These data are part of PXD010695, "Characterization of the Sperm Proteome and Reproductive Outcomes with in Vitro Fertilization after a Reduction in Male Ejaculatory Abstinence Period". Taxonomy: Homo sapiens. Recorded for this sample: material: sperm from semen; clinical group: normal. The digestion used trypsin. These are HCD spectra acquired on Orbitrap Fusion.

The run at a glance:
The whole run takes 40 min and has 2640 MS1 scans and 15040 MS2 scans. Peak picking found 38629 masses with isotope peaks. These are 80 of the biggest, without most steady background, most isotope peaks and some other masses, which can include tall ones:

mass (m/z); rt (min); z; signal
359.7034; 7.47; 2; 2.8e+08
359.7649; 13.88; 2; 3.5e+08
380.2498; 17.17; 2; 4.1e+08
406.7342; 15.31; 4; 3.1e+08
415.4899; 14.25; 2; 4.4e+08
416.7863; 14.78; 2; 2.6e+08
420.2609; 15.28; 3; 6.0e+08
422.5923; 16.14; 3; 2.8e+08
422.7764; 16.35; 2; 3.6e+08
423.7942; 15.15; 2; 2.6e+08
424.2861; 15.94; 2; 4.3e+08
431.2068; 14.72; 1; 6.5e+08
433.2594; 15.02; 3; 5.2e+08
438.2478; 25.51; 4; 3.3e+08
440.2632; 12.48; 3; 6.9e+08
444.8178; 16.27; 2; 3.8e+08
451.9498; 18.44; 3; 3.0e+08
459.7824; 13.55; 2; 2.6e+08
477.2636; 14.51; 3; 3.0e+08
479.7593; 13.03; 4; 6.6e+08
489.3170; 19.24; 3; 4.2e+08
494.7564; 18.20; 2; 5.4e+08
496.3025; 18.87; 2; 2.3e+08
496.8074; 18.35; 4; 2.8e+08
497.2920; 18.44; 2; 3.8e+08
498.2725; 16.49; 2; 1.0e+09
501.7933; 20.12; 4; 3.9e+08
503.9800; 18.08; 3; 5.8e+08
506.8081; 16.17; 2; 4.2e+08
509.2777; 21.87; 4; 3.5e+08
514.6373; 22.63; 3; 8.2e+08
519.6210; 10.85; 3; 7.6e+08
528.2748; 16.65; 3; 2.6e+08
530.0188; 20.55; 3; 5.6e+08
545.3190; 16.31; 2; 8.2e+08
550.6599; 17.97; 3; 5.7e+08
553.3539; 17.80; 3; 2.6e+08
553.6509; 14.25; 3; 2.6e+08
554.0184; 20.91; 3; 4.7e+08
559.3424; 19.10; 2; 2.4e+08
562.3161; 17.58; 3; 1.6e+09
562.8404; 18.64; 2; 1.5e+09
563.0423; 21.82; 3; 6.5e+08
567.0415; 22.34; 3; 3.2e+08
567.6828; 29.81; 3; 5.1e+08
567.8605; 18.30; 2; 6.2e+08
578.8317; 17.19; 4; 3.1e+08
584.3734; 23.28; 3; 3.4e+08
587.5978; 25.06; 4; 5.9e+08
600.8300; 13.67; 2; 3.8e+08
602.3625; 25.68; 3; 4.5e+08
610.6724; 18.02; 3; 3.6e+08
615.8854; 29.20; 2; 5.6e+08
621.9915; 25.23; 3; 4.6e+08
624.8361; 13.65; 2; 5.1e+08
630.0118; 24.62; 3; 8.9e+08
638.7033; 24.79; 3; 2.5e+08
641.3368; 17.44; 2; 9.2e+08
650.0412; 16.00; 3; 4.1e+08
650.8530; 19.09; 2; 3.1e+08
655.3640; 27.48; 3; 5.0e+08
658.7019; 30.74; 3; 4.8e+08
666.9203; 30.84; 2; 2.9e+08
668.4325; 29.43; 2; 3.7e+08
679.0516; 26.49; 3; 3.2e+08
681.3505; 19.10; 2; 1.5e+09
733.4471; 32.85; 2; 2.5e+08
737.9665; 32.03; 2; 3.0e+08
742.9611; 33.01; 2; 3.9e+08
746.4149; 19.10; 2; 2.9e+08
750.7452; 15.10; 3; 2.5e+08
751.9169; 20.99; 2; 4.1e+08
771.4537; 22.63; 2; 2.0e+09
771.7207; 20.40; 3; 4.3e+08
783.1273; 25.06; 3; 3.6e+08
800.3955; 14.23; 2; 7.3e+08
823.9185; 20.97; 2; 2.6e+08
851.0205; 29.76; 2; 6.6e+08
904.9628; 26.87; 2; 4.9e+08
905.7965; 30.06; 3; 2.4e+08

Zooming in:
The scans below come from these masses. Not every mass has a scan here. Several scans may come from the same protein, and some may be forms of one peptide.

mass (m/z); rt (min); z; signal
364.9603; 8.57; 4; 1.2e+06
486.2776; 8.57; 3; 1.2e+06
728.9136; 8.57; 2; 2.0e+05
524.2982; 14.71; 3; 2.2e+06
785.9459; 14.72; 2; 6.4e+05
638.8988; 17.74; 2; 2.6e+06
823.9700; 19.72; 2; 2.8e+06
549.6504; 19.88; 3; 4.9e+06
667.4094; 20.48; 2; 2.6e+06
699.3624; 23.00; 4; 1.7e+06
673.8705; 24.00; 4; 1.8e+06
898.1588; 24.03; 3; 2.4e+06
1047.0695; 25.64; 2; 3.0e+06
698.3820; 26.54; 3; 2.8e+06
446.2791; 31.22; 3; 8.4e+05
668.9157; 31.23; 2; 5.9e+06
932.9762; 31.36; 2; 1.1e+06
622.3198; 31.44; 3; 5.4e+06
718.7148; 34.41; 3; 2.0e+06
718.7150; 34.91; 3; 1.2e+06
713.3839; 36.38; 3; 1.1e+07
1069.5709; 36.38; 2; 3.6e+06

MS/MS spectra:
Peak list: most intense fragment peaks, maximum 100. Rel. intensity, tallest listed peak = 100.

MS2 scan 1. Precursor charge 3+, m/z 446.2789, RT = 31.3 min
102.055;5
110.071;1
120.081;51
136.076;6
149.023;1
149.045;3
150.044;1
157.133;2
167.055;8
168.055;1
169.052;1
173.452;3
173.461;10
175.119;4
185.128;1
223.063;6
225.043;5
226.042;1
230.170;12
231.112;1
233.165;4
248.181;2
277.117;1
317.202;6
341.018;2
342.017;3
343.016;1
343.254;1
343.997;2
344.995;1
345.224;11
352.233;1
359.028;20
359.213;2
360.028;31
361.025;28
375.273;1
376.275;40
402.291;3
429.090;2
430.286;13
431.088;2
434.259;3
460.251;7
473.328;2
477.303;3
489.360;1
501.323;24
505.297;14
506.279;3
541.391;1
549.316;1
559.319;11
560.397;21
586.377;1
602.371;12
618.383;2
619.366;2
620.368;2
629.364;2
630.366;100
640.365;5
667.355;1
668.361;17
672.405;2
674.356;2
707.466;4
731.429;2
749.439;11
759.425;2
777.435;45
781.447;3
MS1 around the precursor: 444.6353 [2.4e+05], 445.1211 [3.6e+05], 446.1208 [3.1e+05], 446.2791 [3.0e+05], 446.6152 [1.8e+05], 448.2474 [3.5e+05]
Putative peptide: [+229.1629]-SIAEFLAK[+229.1629]
Match confidence: near certain, 98%
Labelled peaks:
y1: 376.275
y3: 560.397
y4: 707.466
b1: 317.202
b2: 430.286
b3: 501.323
b4: 630.366
b5: 777.435
b5-H2O: 759.425
a2: 402.291
a3: 473.328
a4: 602.371
a5: 749.439
internal-IA-CO: 157.133
internal-IA: 185.128
internal-EF: 277.117
imm(E): 102.055
imm(F): 120.081
whole tag: 230.170

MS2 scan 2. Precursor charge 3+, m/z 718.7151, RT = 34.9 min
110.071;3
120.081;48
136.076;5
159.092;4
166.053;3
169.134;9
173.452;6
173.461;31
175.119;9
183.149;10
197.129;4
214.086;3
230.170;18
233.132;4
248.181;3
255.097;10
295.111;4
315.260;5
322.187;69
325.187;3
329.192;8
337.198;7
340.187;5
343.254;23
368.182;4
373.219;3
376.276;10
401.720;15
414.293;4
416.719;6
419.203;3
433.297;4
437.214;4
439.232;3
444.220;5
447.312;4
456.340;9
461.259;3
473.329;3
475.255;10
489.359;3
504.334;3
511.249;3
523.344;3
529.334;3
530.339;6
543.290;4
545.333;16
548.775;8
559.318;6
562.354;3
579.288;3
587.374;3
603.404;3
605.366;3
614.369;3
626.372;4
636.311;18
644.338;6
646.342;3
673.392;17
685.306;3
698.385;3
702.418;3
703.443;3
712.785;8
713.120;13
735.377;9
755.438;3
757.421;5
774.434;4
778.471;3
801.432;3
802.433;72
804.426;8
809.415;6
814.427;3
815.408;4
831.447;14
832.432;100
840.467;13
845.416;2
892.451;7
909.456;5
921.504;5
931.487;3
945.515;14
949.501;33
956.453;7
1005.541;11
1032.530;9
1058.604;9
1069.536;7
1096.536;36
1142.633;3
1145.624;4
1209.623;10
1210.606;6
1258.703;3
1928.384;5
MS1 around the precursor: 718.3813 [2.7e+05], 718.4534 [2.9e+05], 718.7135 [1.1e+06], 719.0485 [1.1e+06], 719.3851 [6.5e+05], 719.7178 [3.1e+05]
Putative peptide: [+229.1629]-LAMQEFM[+15.9949]ILPVGAAN[+0.9840]FR
Match confidence: near certain, 99%
Labelled peaks:
y1: 175.119
y2: 322.187
y3: 437.214
y5: 579.288
y6: 636.311
y7: 735.377
y8: 832.432
y8^2: 416.719
y9: 945.515
y10: 1058.604
b1: 343.254
b2: 414.293
b3: 545.333
b4: 673.392
b5: 802.433
b6: 949.501
b7: 1096.536
b8: 1209.623
y3-H2O: 419.203
y8-NH3: 815.408
b6-H2O: 931.487
b8-CH4SO: 1145.624
b9-CH4SO: 1258.703
a1: 315.260
a5: 774.434
a6: 921.504
internal-PV-CO: 169.134
internal-PV: 197.129
internal-FM[+15.9949]: 295.111
internal-PVGA: 325.187
internal-PVGAAN[+0.9840]: 511.249
imm(F): 120.081
whole tag: 230.170

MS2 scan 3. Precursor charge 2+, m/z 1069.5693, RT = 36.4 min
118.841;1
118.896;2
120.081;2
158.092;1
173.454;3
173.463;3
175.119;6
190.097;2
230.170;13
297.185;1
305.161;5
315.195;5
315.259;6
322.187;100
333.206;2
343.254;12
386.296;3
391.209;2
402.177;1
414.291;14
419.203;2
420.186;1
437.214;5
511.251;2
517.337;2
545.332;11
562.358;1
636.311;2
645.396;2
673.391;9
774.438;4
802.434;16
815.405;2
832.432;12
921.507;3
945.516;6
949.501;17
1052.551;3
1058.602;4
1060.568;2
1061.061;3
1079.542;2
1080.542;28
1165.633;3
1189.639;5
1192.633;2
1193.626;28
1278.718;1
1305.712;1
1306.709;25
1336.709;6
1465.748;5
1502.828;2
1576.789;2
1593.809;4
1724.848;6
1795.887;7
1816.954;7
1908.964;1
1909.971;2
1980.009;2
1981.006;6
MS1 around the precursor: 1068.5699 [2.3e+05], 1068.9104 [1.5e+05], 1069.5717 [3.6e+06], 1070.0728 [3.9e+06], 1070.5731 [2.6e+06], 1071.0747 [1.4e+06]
Relative to scan 2, the neutral mass is about 16.00 Da lighter. The peaks in common include scan 2's b6, y1, y2, y3, y6, y8, y9 and y10. Shifted by that mass: that scan's b7 to 1080.542, b8 to 1193.626.
Putative peptide: [+229.1629]-LAMQEFMILPVGAAN[+0.9840]FR
Match confidence: near certain, 99%
Labelled peaks:
y1: 175.119
y2: 322.187
y3: 437.214
y6: 636.311
y8: 832.432
y9: 945.516
y10: 1058.602
y11: 1189.639
y12: 1336.709
y13: 1465.748
y14: 1593.809
y15: 1724.848
y16: 1795.887
b1: 343.254
b2: 414.291
b3: 545.332
b4: 673.391
b5: 802.434
b6: 949.501
b7: 1080.542
b8: 1193.626
b9: 1306.709
b11: 1502.828
b15: 1816.954
y1-NH3: 158.092
y2-NH3: 305.161
y3-H2O: 419.203
y3-NH3: 420.186
y8-NH3: 815.405
y14-NH3: 1576.789
a1: 315.259
a2: 386.296
a3: 517.337
a4: 645.396
a5: 774.438
a6: 921.507
a7: 1052.551
a8: 1165.633
a9: 1278.718
precursor-H2O^2: 1060.568
precursor-NH3^2: 1061.061
internal-PVGAAN[+0.9840]: 511.251
imm(F): 120.081
whole tag: 230.170

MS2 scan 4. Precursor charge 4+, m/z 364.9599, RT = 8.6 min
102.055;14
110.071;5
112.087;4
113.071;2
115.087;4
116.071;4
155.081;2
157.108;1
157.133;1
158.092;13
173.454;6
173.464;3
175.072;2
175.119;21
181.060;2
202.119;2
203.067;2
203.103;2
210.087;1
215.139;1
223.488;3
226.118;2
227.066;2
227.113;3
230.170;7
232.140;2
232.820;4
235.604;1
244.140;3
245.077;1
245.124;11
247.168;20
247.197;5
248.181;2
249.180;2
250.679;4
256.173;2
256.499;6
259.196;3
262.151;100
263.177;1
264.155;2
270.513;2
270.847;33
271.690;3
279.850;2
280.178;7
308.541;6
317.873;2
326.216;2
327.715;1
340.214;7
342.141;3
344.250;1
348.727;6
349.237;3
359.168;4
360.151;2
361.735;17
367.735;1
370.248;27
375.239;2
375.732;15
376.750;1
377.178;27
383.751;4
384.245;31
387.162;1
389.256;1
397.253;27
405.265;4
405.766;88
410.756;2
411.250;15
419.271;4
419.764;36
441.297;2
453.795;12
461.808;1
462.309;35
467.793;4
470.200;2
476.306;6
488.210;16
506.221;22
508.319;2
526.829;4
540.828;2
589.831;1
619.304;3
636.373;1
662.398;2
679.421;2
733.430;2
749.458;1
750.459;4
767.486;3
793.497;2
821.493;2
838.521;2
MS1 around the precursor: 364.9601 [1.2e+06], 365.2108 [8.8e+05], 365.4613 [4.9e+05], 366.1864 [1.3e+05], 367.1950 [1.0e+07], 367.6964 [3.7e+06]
Putative peptide: [+229.1629]-RRPGAALEDSR
Match confidence: near certain, 99%
Labelled peaks:
y1: 175.119
y2: 262.151
y3: 377.178
y4: 506.221
y5: 619.304
b2^2: 271.690
b4^2: 348.727
b4^3: 232.820
b5: 767.486
b5^2: 384.245
b5^3: 256.499
b6: 838.521
b6^2: 419.764
b6^3: 280.178
b7^2: 476.306
b7^3: 317.873
b8^2: 540.828
y1-H2O: 157.108
y1-NH3: 158.092
y2-H2O: 244.140
y2-NH3: 245.124
y3-H2O: 359.168
y3-NH3: 360.151
y4-H2O: 488.210
b2-NH3^2: 263.177
b4-NH3: 679.421
b4-NH3^2: 340.214
b5-NH3: 750.459
b5-H2O^2: 375.239
b5-NH3^2: 375.732
b6-NH3: 821.493
b6-H2O^2: 410.756
b6-NH3^2: 411.250
b7-NH3^2: 467.793
b9-NH3^2: 589.831
internal-PG: 155.081
internal-DS-CO: 175.072
internal-DS: 203.067
internal-PGA: 226.118
internal-ED-H2O: 227.066
internal-ED: 245.077
imm(E): 102.055
imm(R-NH3): 112.087
whole tag: 230.170

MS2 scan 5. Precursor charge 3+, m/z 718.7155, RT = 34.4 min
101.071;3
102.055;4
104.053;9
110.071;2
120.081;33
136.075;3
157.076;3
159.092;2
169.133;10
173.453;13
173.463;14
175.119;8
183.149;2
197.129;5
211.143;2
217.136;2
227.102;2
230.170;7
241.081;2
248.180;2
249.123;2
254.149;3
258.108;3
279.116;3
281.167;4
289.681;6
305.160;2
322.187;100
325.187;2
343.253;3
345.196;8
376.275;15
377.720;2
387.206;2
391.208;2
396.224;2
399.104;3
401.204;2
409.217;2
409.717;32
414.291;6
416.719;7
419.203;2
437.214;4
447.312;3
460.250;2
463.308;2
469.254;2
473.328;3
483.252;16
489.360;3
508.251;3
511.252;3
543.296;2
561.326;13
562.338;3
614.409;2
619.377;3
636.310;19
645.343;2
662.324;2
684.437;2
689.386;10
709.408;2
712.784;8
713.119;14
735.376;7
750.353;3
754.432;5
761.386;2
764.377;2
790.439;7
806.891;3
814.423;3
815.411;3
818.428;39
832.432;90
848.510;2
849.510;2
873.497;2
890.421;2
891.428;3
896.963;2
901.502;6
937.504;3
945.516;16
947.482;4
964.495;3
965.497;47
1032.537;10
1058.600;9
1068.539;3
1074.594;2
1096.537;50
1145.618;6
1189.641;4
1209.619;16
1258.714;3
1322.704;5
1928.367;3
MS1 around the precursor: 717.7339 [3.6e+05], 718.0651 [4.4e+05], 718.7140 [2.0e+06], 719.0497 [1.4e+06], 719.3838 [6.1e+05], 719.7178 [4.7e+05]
The same precursor as scan 2. A modification may sit on another residue here, which would move the fragments between the two sites. Recurring here: scan 2's y2, y3, y6, y7, y8, y8^2, y9 and y10.
Putative peptide: [+229.1629]-LAM[+15.9949]QEFMILPVGAAN[+0.9840]FR
Match confidence: near certain, 99%
Labelled peaks:
y1: 175.119
y2: 322.187
y3: 437.214
y4: 508.251
y6: 636.310
y7: 735.376
y8: 832.432
y8^2: 416.719
y9: 945.516
y10: 1058.600
y11: 1189.641
b1: 343.253
b2: 414.291
b3: 561.326
b4: 689.386
b5: 818.428
b6: 965.497
b7: 1096.537
b8: 1209.619
b9: 1322.704
y2-NH3: 305.160
y3-H2O: 419.203
y8-NH3: 815.411
b5-CH4SO: 754.432
b6-CH4SO: 901.502
b6-H2O: 947.482
b7-CH4SO: 1032.537
b8-CH4SO: 1145.618
b9-CH4SO: 1258.714
a6: 937.504
a7: 1068.539
internal-PV-CO: 169.133
internal-LP-CO: 183.149
internal-PV: 197.129
internal-LP: 211.143
internal-PVG: 254.149
internal-QE: 258.108
internal-FM: 279.116
internal-PVGA: 325.187
internal-PVGAA: 396.224
internal-PVGAAN[+0.9840]: 511.252
imm(Q): 101.071
imm(E): 102.055
imm(M): 104.053
imm(F): 120.081
whole tag: 230.170

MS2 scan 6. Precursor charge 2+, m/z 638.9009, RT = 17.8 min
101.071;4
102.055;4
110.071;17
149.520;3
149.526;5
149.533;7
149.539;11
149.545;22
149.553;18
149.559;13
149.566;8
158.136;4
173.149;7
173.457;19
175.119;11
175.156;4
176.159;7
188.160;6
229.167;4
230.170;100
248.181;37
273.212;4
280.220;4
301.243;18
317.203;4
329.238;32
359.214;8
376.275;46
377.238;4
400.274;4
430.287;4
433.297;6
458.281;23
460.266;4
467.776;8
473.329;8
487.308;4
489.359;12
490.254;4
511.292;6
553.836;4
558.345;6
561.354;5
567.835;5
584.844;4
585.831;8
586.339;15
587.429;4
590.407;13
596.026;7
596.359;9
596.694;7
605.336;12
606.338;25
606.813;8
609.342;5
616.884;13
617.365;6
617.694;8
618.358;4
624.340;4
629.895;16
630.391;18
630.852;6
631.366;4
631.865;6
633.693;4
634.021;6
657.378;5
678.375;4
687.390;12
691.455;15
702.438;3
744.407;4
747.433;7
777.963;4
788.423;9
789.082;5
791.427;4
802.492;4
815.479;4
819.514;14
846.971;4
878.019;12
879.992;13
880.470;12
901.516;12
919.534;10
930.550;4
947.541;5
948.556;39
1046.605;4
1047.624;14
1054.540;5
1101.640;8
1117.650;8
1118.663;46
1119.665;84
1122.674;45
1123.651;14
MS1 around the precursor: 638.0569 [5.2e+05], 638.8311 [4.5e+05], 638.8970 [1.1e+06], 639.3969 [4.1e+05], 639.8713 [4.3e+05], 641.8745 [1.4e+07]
Putative peptide: [+229.1629]-VEQTTLK[+229.1629]
Match confidence: near certain, 99%
Labelled peaks:
y1: 376.275
y2: 489.359
y3: 590.407
y4: 691.455
y5: 819.514
y6: 948.556
b1: 329.238
b2: 458.281
b3: 586.339
b4: 687.390
b6: 901.516
y5-NH3: 802.492
y6-H2O: 930.550
a1: 301.243
a2: 430.287
a3: 558.345
precursor-H2O^2: 629.895
imm(Q): 101.071
imm(E): 102.055
whole tag: 230.170
precursor-H2O^2 13C: 630.391

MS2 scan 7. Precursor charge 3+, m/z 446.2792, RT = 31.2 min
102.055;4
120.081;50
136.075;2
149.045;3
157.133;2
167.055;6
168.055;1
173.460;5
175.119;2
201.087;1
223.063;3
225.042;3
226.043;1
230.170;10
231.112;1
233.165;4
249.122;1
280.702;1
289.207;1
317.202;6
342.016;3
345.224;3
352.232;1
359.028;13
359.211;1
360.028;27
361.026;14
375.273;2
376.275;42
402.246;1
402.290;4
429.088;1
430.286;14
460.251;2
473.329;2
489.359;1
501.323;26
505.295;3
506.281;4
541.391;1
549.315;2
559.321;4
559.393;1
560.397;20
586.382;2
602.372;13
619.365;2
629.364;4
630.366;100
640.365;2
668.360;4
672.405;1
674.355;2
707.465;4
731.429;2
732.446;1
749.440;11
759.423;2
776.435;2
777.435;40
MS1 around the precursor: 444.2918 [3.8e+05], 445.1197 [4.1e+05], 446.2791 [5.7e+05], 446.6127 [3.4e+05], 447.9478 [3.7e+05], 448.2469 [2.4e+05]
The same precursor as scan 1 and at about the same time. Recurring here: that scan's b1, b2, b3, b4, b5, y1, y3 and y4.
Putative peptide: [+229.1629]-SIAEFLAK[+229.1629]
Match confidence: near certain, 99%
Labelled peaks:
y1: 376.275
y3: 560.397
y3^2: 280.702
y4: 707.465
b1: 317.202
b2: 430.286
b3: 501.323
b4: 630.366
b5: 777.435
b5-H2O: 759.423
a1: 289.207
a2: 402.290
a3: 473.329
a4: 602.372
a5: 749.440
internal-AE: 201.087
imm(E): 102.055
imm(F): 120.081
whole tag: 230.170

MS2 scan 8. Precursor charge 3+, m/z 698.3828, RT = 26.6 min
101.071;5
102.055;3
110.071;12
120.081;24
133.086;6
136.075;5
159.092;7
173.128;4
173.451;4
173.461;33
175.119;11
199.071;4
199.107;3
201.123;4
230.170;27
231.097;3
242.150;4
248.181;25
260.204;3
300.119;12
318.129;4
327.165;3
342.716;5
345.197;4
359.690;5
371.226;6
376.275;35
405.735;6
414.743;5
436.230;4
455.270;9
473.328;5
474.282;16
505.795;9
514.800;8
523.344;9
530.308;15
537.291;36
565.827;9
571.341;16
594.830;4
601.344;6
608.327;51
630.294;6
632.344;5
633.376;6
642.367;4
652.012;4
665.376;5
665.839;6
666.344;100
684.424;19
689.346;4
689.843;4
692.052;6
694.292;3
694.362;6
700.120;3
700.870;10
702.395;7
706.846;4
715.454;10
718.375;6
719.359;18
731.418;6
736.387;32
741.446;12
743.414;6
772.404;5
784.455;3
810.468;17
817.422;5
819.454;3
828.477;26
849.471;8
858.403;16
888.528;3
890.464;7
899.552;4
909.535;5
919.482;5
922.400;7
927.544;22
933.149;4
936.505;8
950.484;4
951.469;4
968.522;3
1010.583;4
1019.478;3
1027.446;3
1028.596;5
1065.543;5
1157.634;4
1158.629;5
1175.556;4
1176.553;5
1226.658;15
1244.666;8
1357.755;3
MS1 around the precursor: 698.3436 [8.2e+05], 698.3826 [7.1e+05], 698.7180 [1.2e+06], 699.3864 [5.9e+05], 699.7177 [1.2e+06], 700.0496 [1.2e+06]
Putative peptide: none found

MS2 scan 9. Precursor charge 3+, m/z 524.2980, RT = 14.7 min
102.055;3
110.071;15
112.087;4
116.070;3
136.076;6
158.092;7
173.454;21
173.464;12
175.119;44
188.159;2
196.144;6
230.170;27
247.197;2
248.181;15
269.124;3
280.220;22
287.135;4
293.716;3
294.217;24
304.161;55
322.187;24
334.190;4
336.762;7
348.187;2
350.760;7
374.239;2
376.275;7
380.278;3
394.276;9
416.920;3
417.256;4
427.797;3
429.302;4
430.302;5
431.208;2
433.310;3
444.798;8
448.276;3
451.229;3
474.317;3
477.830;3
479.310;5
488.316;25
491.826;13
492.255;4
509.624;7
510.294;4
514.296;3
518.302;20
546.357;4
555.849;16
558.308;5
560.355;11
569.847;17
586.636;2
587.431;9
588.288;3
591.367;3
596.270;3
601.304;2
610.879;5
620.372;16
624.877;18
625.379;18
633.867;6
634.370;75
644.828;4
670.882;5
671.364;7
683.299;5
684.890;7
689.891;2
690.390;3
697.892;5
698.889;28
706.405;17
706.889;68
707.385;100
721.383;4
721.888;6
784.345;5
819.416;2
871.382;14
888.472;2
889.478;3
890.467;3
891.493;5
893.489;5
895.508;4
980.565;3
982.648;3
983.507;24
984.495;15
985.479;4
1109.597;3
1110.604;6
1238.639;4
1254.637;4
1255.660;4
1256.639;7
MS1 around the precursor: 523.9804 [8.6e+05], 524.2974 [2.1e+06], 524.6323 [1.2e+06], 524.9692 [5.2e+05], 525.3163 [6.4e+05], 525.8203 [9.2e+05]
Putative peptide: [+229.1629]-K[+229.1629]ISTSYEER
Match confidence: near certain, 99%
Labelled peaks:
y1: 175.119
y2: 304.161
y4: 596.270
y5: 683.299
y6: 784.345
y7: 871.382
b1: 587.431
b1^2: 294.217
b2^2: 350.760
b3^2: 394.276
b4^2: 444.798
b5^2: 488.316
b6^2: 569.847
b7^2: 634.370
b8^2: 698.889
y1-NH3: 158.092
y2-NH3: 287.135
b5-H2O^2: 479.310
b8-H2O^2: 689.891
imm(E): 102.055
imm(R-NH3): 112.087
imm(Y): 136.076
whole tag: 230.170
b8-H2O^2 13C: 690.390

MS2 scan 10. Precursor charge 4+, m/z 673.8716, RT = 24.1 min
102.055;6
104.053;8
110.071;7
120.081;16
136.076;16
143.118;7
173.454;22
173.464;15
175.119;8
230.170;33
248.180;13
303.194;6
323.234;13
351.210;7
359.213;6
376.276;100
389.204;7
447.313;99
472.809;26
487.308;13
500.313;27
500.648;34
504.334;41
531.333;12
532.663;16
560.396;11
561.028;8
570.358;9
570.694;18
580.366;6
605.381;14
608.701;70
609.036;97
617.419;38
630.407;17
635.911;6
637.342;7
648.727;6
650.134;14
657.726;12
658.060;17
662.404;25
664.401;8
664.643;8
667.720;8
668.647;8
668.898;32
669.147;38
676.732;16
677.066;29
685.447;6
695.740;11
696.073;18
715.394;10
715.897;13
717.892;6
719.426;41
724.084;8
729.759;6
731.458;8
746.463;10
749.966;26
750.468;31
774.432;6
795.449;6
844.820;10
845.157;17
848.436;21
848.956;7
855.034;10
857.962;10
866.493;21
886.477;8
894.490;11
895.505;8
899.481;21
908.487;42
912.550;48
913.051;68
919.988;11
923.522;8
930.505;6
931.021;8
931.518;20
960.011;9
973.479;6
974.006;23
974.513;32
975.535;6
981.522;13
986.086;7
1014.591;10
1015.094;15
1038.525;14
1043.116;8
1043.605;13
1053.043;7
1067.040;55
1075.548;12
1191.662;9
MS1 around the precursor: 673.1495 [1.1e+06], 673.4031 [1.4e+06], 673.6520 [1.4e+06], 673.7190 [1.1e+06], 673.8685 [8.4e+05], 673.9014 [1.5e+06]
Putative peptide: [+229.1629]-SITVTQDEGIRPSTTMEGLAK[+229.1629]
Match confidence: near certain, 99%
Labelled peaks:
y1: 376.276
y2: 447.313
y3: 560.396
y4: 617.419
y5: 746.463
y13^2: 795.449
b3: 531.333
b4: 630.407
b11^2: 715.394
b14^2: 857.962
b15^2: 908.487
b16^2: 974.006
b17^2: 1038.525
b18^2: 1067.040
b14-H2O^2: 848.956
b15-H2O^2: 899.481
imm(E): 102.055
imm(M): 104.053
whole tag: 230.170
b11^2 13C: 715.897
b16^2 13C: 974.513
Probable second peptide in the scan: [+229.1629]-K[+229.1629]YYK[+229.1629]VEPLDFGGTQK[+229.1629] [z=4] - y2 504.334, y3 605.381, y4 662.404, y5 719.426, y6 866.493, y7 981.522, y9 1191.662

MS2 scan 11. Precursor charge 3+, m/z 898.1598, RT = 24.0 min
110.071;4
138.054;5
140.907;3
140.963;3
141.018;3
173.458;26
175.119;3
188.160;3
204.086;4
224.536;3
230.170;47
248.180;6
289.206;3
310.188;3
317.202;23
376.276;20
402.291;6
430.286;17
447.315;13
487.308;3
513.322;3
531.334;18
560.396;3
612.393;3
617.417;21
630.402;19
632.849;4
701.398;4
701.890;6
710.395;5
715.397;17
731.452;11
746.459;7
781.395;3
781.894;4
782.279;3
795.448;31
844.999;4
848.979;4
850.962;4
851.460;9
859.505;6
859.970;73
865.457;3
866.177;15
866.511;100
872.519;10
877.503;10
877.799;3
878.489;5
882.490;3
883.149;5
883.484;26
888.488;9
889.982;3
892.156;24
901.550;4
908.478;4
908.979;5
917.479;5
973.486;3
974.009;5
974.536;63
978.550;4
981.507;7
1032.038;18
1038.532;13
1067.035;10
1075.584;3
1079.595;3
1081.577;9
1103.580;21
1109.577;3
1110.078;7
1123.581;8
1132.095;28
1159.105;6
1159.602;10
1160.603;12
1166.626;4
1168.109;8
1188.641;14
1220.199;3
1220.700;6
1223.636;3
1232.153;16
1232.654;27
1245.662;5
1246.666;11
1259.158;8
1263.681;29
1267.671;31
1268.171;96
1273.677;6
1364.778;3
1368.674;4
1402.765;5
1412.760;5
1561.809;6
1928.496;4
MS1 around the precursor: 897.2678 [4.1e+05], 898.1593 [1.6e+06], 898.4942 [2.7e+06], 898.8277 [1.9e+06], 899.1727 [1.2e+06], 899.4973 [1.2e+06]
Same neutral mass as scan 10, in a different charge state and at about the same time. Shared peaks include scan 10's b17^2, b18^2, y1, y2, y3, y4, y5 and y13^2.
Putative peptide: [+229.1629]-SITVTQDEGIRPSTTMEGLAK[+229.1629]
Match confidence: near certain, 99%
Labelled peaks:
y1: 376.276
y2: 447.315
y3: 560.396
y4: 617.417
y5: 746.459
y6: 877.503
y7: 978.550
y8: 1079.595
y9: 1166.626
y10: 1263.681
y11^2: 710.395
y13^2: 795.448
y14^2: 859.970
y15^2: 917.479
y16^2: 981.507
y17^2: 1032.038
y18^2: 1081.577
y19^2: 1132.095
y20^2: 1188.641
b1: 317.202
b2: 430.286
b3: 531.334
b4: 630.402
b5: 731.452
b6: 859.505
b7: 974.536
b8: 1103.580
b9: 1160.603
b10: 1273.677
b11^2: 715.397
b15^2: 908.478
b16^2: 974.009
b17^2: 1038.532
b18^2: 1067.035
b19^2: 1123.581
b20^2: 1159.105
y10-H2O: 1245.662
y10-NH3: 1246.666
y11-NH3: 1402.765
y11-H2O^2: 701.398
y11-NH3^2: 701.890
y14-H2O^2: 850.962
y14-NH3^2: 851.460
y15-NH3^2: 908.979
b3-H2O: 513.322
b4-H2O: 612.393
b11-NH3: 1412.760
a1: 289.206
a2: 402.291
a8: 1075.584
precursor-H2O^3: 892.156
whole tag: 230.170
b20^2 13C: 1159.602

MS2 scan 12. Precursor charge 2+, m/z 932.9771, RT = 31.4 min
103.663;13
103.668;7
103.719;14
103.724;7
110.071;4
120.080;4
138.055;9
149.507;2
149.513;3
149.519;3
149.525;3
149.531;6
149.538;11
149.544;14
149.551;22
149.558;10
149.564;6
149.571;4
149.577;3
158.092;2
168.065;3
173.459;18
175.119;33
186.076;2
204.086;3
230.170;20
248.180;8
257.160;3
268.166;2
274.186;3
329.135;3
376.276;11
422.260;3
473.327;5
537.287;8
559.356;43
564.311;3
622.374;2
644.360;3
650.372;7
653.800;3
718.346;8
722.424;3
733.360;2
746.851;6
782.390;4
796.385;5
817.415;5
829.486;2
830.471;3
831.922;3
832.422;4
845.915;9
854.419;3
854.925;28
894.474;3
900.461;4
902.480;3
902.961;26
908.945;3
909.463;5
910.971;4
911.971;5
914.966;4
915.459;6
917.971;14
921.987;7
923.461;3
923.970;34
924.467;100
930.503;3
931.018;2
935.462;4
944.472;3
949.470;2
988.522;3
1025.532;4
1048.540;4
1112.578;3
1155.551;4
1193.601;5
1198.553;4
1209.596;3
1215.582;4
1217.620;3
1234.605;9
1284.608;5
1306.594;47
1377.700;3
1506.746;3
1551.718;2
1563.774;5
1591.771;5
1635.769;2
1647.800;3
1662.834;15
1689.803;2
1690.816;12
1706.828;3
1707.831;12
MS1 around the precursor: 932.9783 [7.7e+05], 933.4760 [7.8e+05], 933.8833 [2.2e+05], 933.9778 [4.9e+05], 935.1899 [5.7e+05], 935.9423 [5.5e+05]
Putative peptide: [+229.1629]-EETEVLEASLC[+57.0215]SLR
Match confidence: near certain, 99%
Labelled peaks:
y1: 175.119
y8: 935.462
y9: 1048.540
y12: 1377.700
y13: 1506.746
b4: 718.346
b5: 817.415
b6: 930.503
b9: 1217.620
y1-NH3: 158.092
b8-H2O: 1112.578
precursor-H2O^2: 923.970
precursor-NH3^2: 924.467
whole tag: 230.170

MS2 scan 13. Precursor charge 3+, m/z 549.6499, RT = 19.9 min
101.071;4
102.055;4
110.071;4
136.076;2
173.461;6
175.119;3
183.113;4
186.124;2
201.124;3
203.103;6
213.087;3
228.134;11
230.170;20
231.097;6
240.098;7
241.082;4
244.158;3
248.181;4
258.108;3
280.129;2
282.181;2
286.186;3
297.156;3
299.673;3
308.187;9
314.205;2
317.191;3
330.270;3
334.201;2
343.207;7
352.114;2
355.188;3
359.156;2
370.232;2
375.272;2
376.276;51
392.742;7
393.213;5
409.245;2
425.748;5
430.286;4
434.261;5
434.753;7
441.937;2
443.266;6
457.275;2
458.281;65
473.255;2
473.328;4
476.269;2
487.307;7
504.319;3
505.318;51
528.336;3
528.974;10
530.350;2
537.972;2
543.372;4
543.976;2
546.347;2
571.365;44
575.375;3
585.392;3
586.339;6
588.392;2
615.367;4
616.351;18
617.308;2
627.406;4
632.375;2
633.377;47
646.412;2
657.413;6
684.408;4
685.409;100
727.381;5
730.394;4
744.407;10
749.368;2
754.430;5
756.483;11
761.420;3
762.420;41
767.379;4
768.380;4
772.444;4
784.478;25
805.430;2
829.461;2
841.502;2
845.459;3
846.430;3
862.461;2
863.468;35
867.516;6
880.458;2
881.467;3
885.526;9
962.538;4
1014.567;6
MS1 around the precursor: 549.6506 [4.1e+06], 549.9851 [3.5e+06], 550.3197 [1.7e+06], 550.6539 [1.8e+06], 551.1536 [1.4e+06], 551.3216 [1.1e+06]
Putative peptide: [+229.1629]-K[+100.0160]LNVTEQEK[+229.1629]
Match confidence: very likely, 90%
Labelled peaks:
y1: 376.276
y2: 505.318
y3: 633.377
y3^2: 317.191
y4: 762.420
y5: 863.468
y6: 962.538
b1: 458.281
b2: 571.365
b2^2: 286.186
b3: 685.409
b3^2: 343.207
b4: 784.478
b4^2: 392.742
b5: 885.526
b5^2: 443.266
b6: 1014.567
y2-H2O: 487.307
y2-H2O^2: 244.158
y3-H2O: 615.367
y3-NH3: 616.351
y3-H2O^2: 308.187
y4-H2O: 744.407
y5-H2O: 845.459
y6-NH3^2: 473.255
b3-H2O^2: 334.201
b5-H2O: 867.516
b5-H2O^2: 434.261
b5-NH3^2: 434.753
a1: 430.286
a2: 543.372
a3: 657.413
a4: 756.483
precursor-NH3^3: 543.976
internal-VT-H2O: 183.113
internal-VT: 201.124
internal-TE-CO: 203.103
internal-TE-H2O: 213.087
internal-LN: 228.134
internal-TE: 231.097
internal-EQ-H2O: 240.098
internal-EQ: 258.108
internal-TEQ: 359.156
imm(Q): 101.071
imm(E): 102.055
whole tag: 230.170

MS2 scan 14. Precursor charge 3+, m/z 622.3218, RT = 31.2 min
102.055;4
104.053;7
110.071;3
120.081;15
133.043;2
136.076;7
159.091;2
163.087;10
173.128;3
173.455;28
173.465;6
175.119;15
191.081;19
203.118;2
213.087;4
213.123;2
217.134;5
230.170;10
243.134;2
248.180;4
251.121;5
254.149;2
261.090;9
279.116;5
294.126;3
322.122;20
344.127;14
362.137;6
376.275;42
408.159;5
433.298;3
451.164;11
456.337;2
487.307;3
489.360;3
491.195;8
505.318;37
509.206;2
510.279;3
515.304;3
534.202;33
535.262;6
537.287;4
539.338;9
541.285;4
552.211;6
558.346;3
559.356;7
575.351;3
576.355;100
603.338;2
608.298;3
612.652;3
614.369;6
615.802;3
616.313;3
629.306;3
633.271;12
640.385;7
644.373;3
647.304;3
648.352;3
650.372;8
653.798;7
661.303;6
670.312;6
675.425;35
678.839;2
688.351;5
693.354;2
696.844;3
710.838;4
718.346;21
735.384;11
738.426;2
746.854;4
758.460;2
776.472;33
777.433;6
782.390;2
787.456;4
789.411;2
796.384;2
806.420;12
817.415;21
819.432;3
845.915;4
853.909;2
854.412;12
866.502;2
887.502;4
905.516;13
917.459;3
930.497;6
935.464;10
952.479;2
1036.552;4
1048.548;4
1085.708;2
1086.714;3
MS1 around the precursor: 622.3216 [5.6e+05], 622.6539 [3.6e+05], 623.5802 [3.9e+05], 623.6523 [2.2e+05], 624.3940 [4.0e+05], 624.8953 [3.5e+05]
Same neutral mass as scan 12, in a different charge state and at about the same time. Shared peaks include that scan's b4, b5, b6, y1, y8 and y9.
Putative peptide: [+229.1629]-EETEVLEASLC[+57.0215]SLR
Match confidence: very likely, 90%
Labelled peaks:
y1: 175.119
y4: 535.262
y5: 648.352
y6: 735.384
y7: 806.420
y8: 935.464
y9: 1048.548
b4: 718.346
b5: 817.415
b6: 930.497
y8-H2O: 917.459
precursor-H2O^3: 616.313
imm(E): 102.055
imm(C(cam)): 133.043
whole tag: 230.170

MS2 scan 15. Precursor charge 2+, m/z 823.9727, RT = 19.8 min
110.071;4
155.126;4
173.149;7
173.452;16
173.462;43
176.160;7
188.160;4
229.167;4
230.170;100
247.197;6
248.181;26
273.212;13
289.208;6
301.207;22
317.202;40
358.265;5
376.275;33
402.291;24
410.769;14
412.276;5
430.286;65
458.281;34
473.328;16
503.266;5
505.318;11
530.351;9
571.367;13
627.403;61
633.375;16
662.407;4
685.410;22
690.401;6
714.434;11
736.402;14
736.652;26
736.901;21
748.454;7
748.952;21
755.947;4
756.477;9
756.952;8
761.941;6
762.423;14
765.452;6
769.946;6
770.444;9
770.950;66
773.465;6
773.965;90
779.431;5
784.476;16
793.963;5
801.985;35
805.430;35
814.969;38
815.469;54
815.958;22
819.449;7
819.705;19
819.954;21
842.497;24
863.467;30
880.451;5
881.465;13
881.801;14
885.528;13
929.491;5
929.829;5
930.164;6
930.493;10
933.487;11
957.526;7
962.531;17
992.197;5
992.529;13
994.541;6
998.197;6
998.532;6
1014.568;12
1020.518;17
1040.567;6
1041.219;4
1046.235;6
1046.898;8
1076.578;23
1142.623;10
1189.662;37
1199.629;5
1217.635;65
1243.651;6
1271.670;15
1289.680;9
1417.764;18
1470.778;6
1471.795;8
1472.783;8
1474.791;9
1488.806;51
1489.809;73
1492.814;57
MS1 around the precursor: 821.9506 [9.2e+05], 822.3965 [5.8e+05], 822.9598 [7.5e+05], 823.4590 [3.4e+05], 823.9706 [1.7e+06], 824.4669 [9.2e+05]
Same neutral mass as scan 13, at another charge and at about the same time. The peaks in common include that scan's b5, b6, y1, y2, y3, y4, y5 and y6.
Putative peptide: [+229.1629]-K[+100.0160]LNVTEQEK[+229.1629]
Match confidence: very likely, 90%
Labelled peaks:
y1: 376.275
y2: 505.318
y3: 633.375
y4: 762.423
y5: 863.467
y6: 962.531
y7: 1076.578
y8: 1189.662
b1: 458.281
b2: 571.367
b3: 685.410
b4: 784.476
b5: 885.528
b6: 1014.568
b7: 1142.623
b8: 1271.670
y1-H2O: 358.265
a1: 430.286
a4: 756.477
precursor-H2O^2: 814.969
whole tag: 230.170
precursor-H2O^2 13C: 815.469

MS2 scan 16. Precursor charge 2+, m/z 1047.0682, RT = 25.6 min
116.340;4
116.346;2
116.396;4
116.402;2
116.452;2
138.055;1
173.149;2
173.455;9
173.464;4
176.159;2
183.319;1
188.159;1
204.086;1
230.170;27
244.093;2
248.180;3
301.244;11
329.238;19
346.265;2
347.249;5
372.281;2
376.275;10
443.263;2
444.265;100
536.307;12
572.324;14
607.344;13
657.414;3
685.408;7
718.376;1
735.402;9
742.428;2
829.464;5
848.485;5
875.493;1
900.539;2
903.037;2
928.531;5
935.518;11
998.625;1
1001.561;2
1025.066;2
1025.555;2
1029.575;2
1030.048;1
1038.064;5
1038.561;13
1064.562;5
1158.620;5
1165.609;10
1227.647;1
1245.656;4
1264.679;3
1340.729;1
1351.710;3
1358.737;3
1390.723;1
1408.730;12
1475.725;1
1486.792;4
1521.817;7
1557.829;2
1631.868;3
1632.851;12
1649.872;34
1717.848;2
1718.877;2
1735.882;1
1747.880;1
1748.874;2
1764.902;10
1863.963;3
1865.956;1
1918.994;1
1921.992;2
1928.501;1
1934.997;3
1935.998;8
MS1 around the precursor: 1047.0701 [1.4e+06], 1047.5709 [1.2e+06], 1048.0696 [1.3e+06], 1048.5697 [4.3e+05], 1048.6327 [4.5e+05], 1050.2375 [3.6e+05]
Putative peptide: [+229.1629]-VN[+0.9840]QIGSVTESLQAC[+57.0215]K[+229.1629]
Match confidence: near certain, 99%
Labelled peaks:
y1: 376.275
y2: 536.307
y3: 607.344
y4: 735.402
y5: 848.485
y6: 935.518
y7: 1064.562
y8: 1165.609
y9: 1264.679
y10: 1351.710
y11: 1408.730
y12: 1521.817
y13: 1649.872
y14: 1764.902
b1: 329.238
b2: 444.265
b3: 572.324
b4: 685.408
b5: 742.428
b6: 829.464
b7: 928.531
b8: 1029.575
b9: 1158.620
b10: 1245.656
b11: 1358.737
b12: 1486.792
b13: 1557.829
b14: 1717.848
y4-NH3: 718.376
y11-H2O: 1390.723
y13-H2O: 1631.868
y13-NH3: 1632.851
y14-NH3: 1747.880
b10-H2O: 1227.647
b11-H2O: 1340.729
a1: 301.244
a4: 657.414
a7: 900.539
precursor-H2O^2: 1038.064
precursor-NH3^2: 1038.561
internal-N[+0.9840]Q: 244.093
whole tag: 230.170
y14-NH3 13C: 1748.874

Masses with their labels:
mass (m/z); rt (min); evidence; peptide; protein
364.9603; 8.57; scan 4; [+229.1629]-RRPGAALEDSR; RABEP2
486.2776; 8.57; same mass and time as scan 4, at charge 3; [+229.1629]-RRPGAALEDSR; RABEP2
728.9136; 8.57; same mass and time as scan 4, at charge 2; [+229.1629]-RRPGAALEDSR; RABEP2
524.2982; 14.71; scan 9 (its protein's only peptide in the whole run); [+229.1629]-K[+229.1629]ISTSYEER; WDR7 (rests on one peptide)
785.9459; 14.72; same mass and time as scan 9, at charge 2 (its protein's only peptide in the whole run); [+229.1629]-K[+229.1629]ISTSYEER; WDR7 (rests on one peptide)
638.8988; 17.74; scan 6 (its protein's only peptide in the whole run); [+229.1629]-VEQTTLK[+229.1629]; TBC1D13 (rests on one peptide)
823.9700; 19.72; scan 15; [+229.1629]-K[+100.0160]LNVTEQEK[+229.1629]; ENO1
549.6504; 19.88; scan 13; [+229.1629]-K[+100.0160]LNVTEQEK[+229.1629]; ENO1
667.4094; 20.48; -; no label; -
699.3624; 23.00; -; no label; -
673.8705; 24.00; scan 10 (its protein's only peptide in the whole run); [+229.1629]-SITVTQDEGIRPSTTMEGLAK[+229.1629]; ACAA1 (rests on one peptide)
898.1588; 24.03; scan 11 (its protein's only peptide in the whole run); [+229.1629]-SITVTQDEGIRPSTTMEGLAK[+229.1629]; ACAA1 (rests on one peptide)
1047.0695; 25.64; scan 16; [+229.1629]-VN[+0.9840]QIGSVTESLQAC[+57.0215]K[+229.1629]; ENO1 (or a close relative)
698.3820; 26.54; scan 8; no label; -
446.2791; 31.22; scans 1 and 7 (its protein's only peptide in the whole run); [+229.1629]-SIAEFLAK[+229.1629]; ARMH1 (rests on one peptide)
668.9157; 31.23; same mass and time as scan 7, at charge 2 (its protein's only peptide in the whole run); [+229.1629]-SIAEFLAK[+229.1629]; ARMH1 (rests on one peptide)
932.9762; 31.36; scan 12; [+229.1629]-EETEVLEASLC[+57.0215]SLR; RABEP2
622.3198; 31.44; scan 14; [+229.1629]-EETEVLEASLC[+57.0215]SLR; RABEP2
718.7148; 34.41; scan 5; [+229.1629]-LAM[+15.9949]QEFMILPVGAAN[+0.9840]FR; ENO1
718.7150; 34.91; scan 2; [+229.1629]-LAMQEFM[+15.9949]ILPVGAAN[+0.9840]FR; ENO1
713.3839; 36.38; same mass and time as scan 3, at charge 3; [+229.1629]-LAMQEFMILPVGAAN[+0.9840]FR; ENO1
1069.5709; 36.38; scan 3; [+229.1629]-LAMQEFMILPVGAAN[+0.9840]FR; ENO1

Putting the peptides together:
- Scans 2, 3, 5, 13, 15 and 16: 3 peptides of Alpha-enolase (ENO1, P06733). These scans cover residues 81-89, 163-179 and 344-358 of its 434 residues. 1 of the peptides could also come from a close relative.
- Scans 4, 12 and 14: 2 peptides of Rab GTPase-binding effector protein 2 (RABEP2, Q9H5N1). These scans cover residues 16-26 and 472-485 of its 569 residues.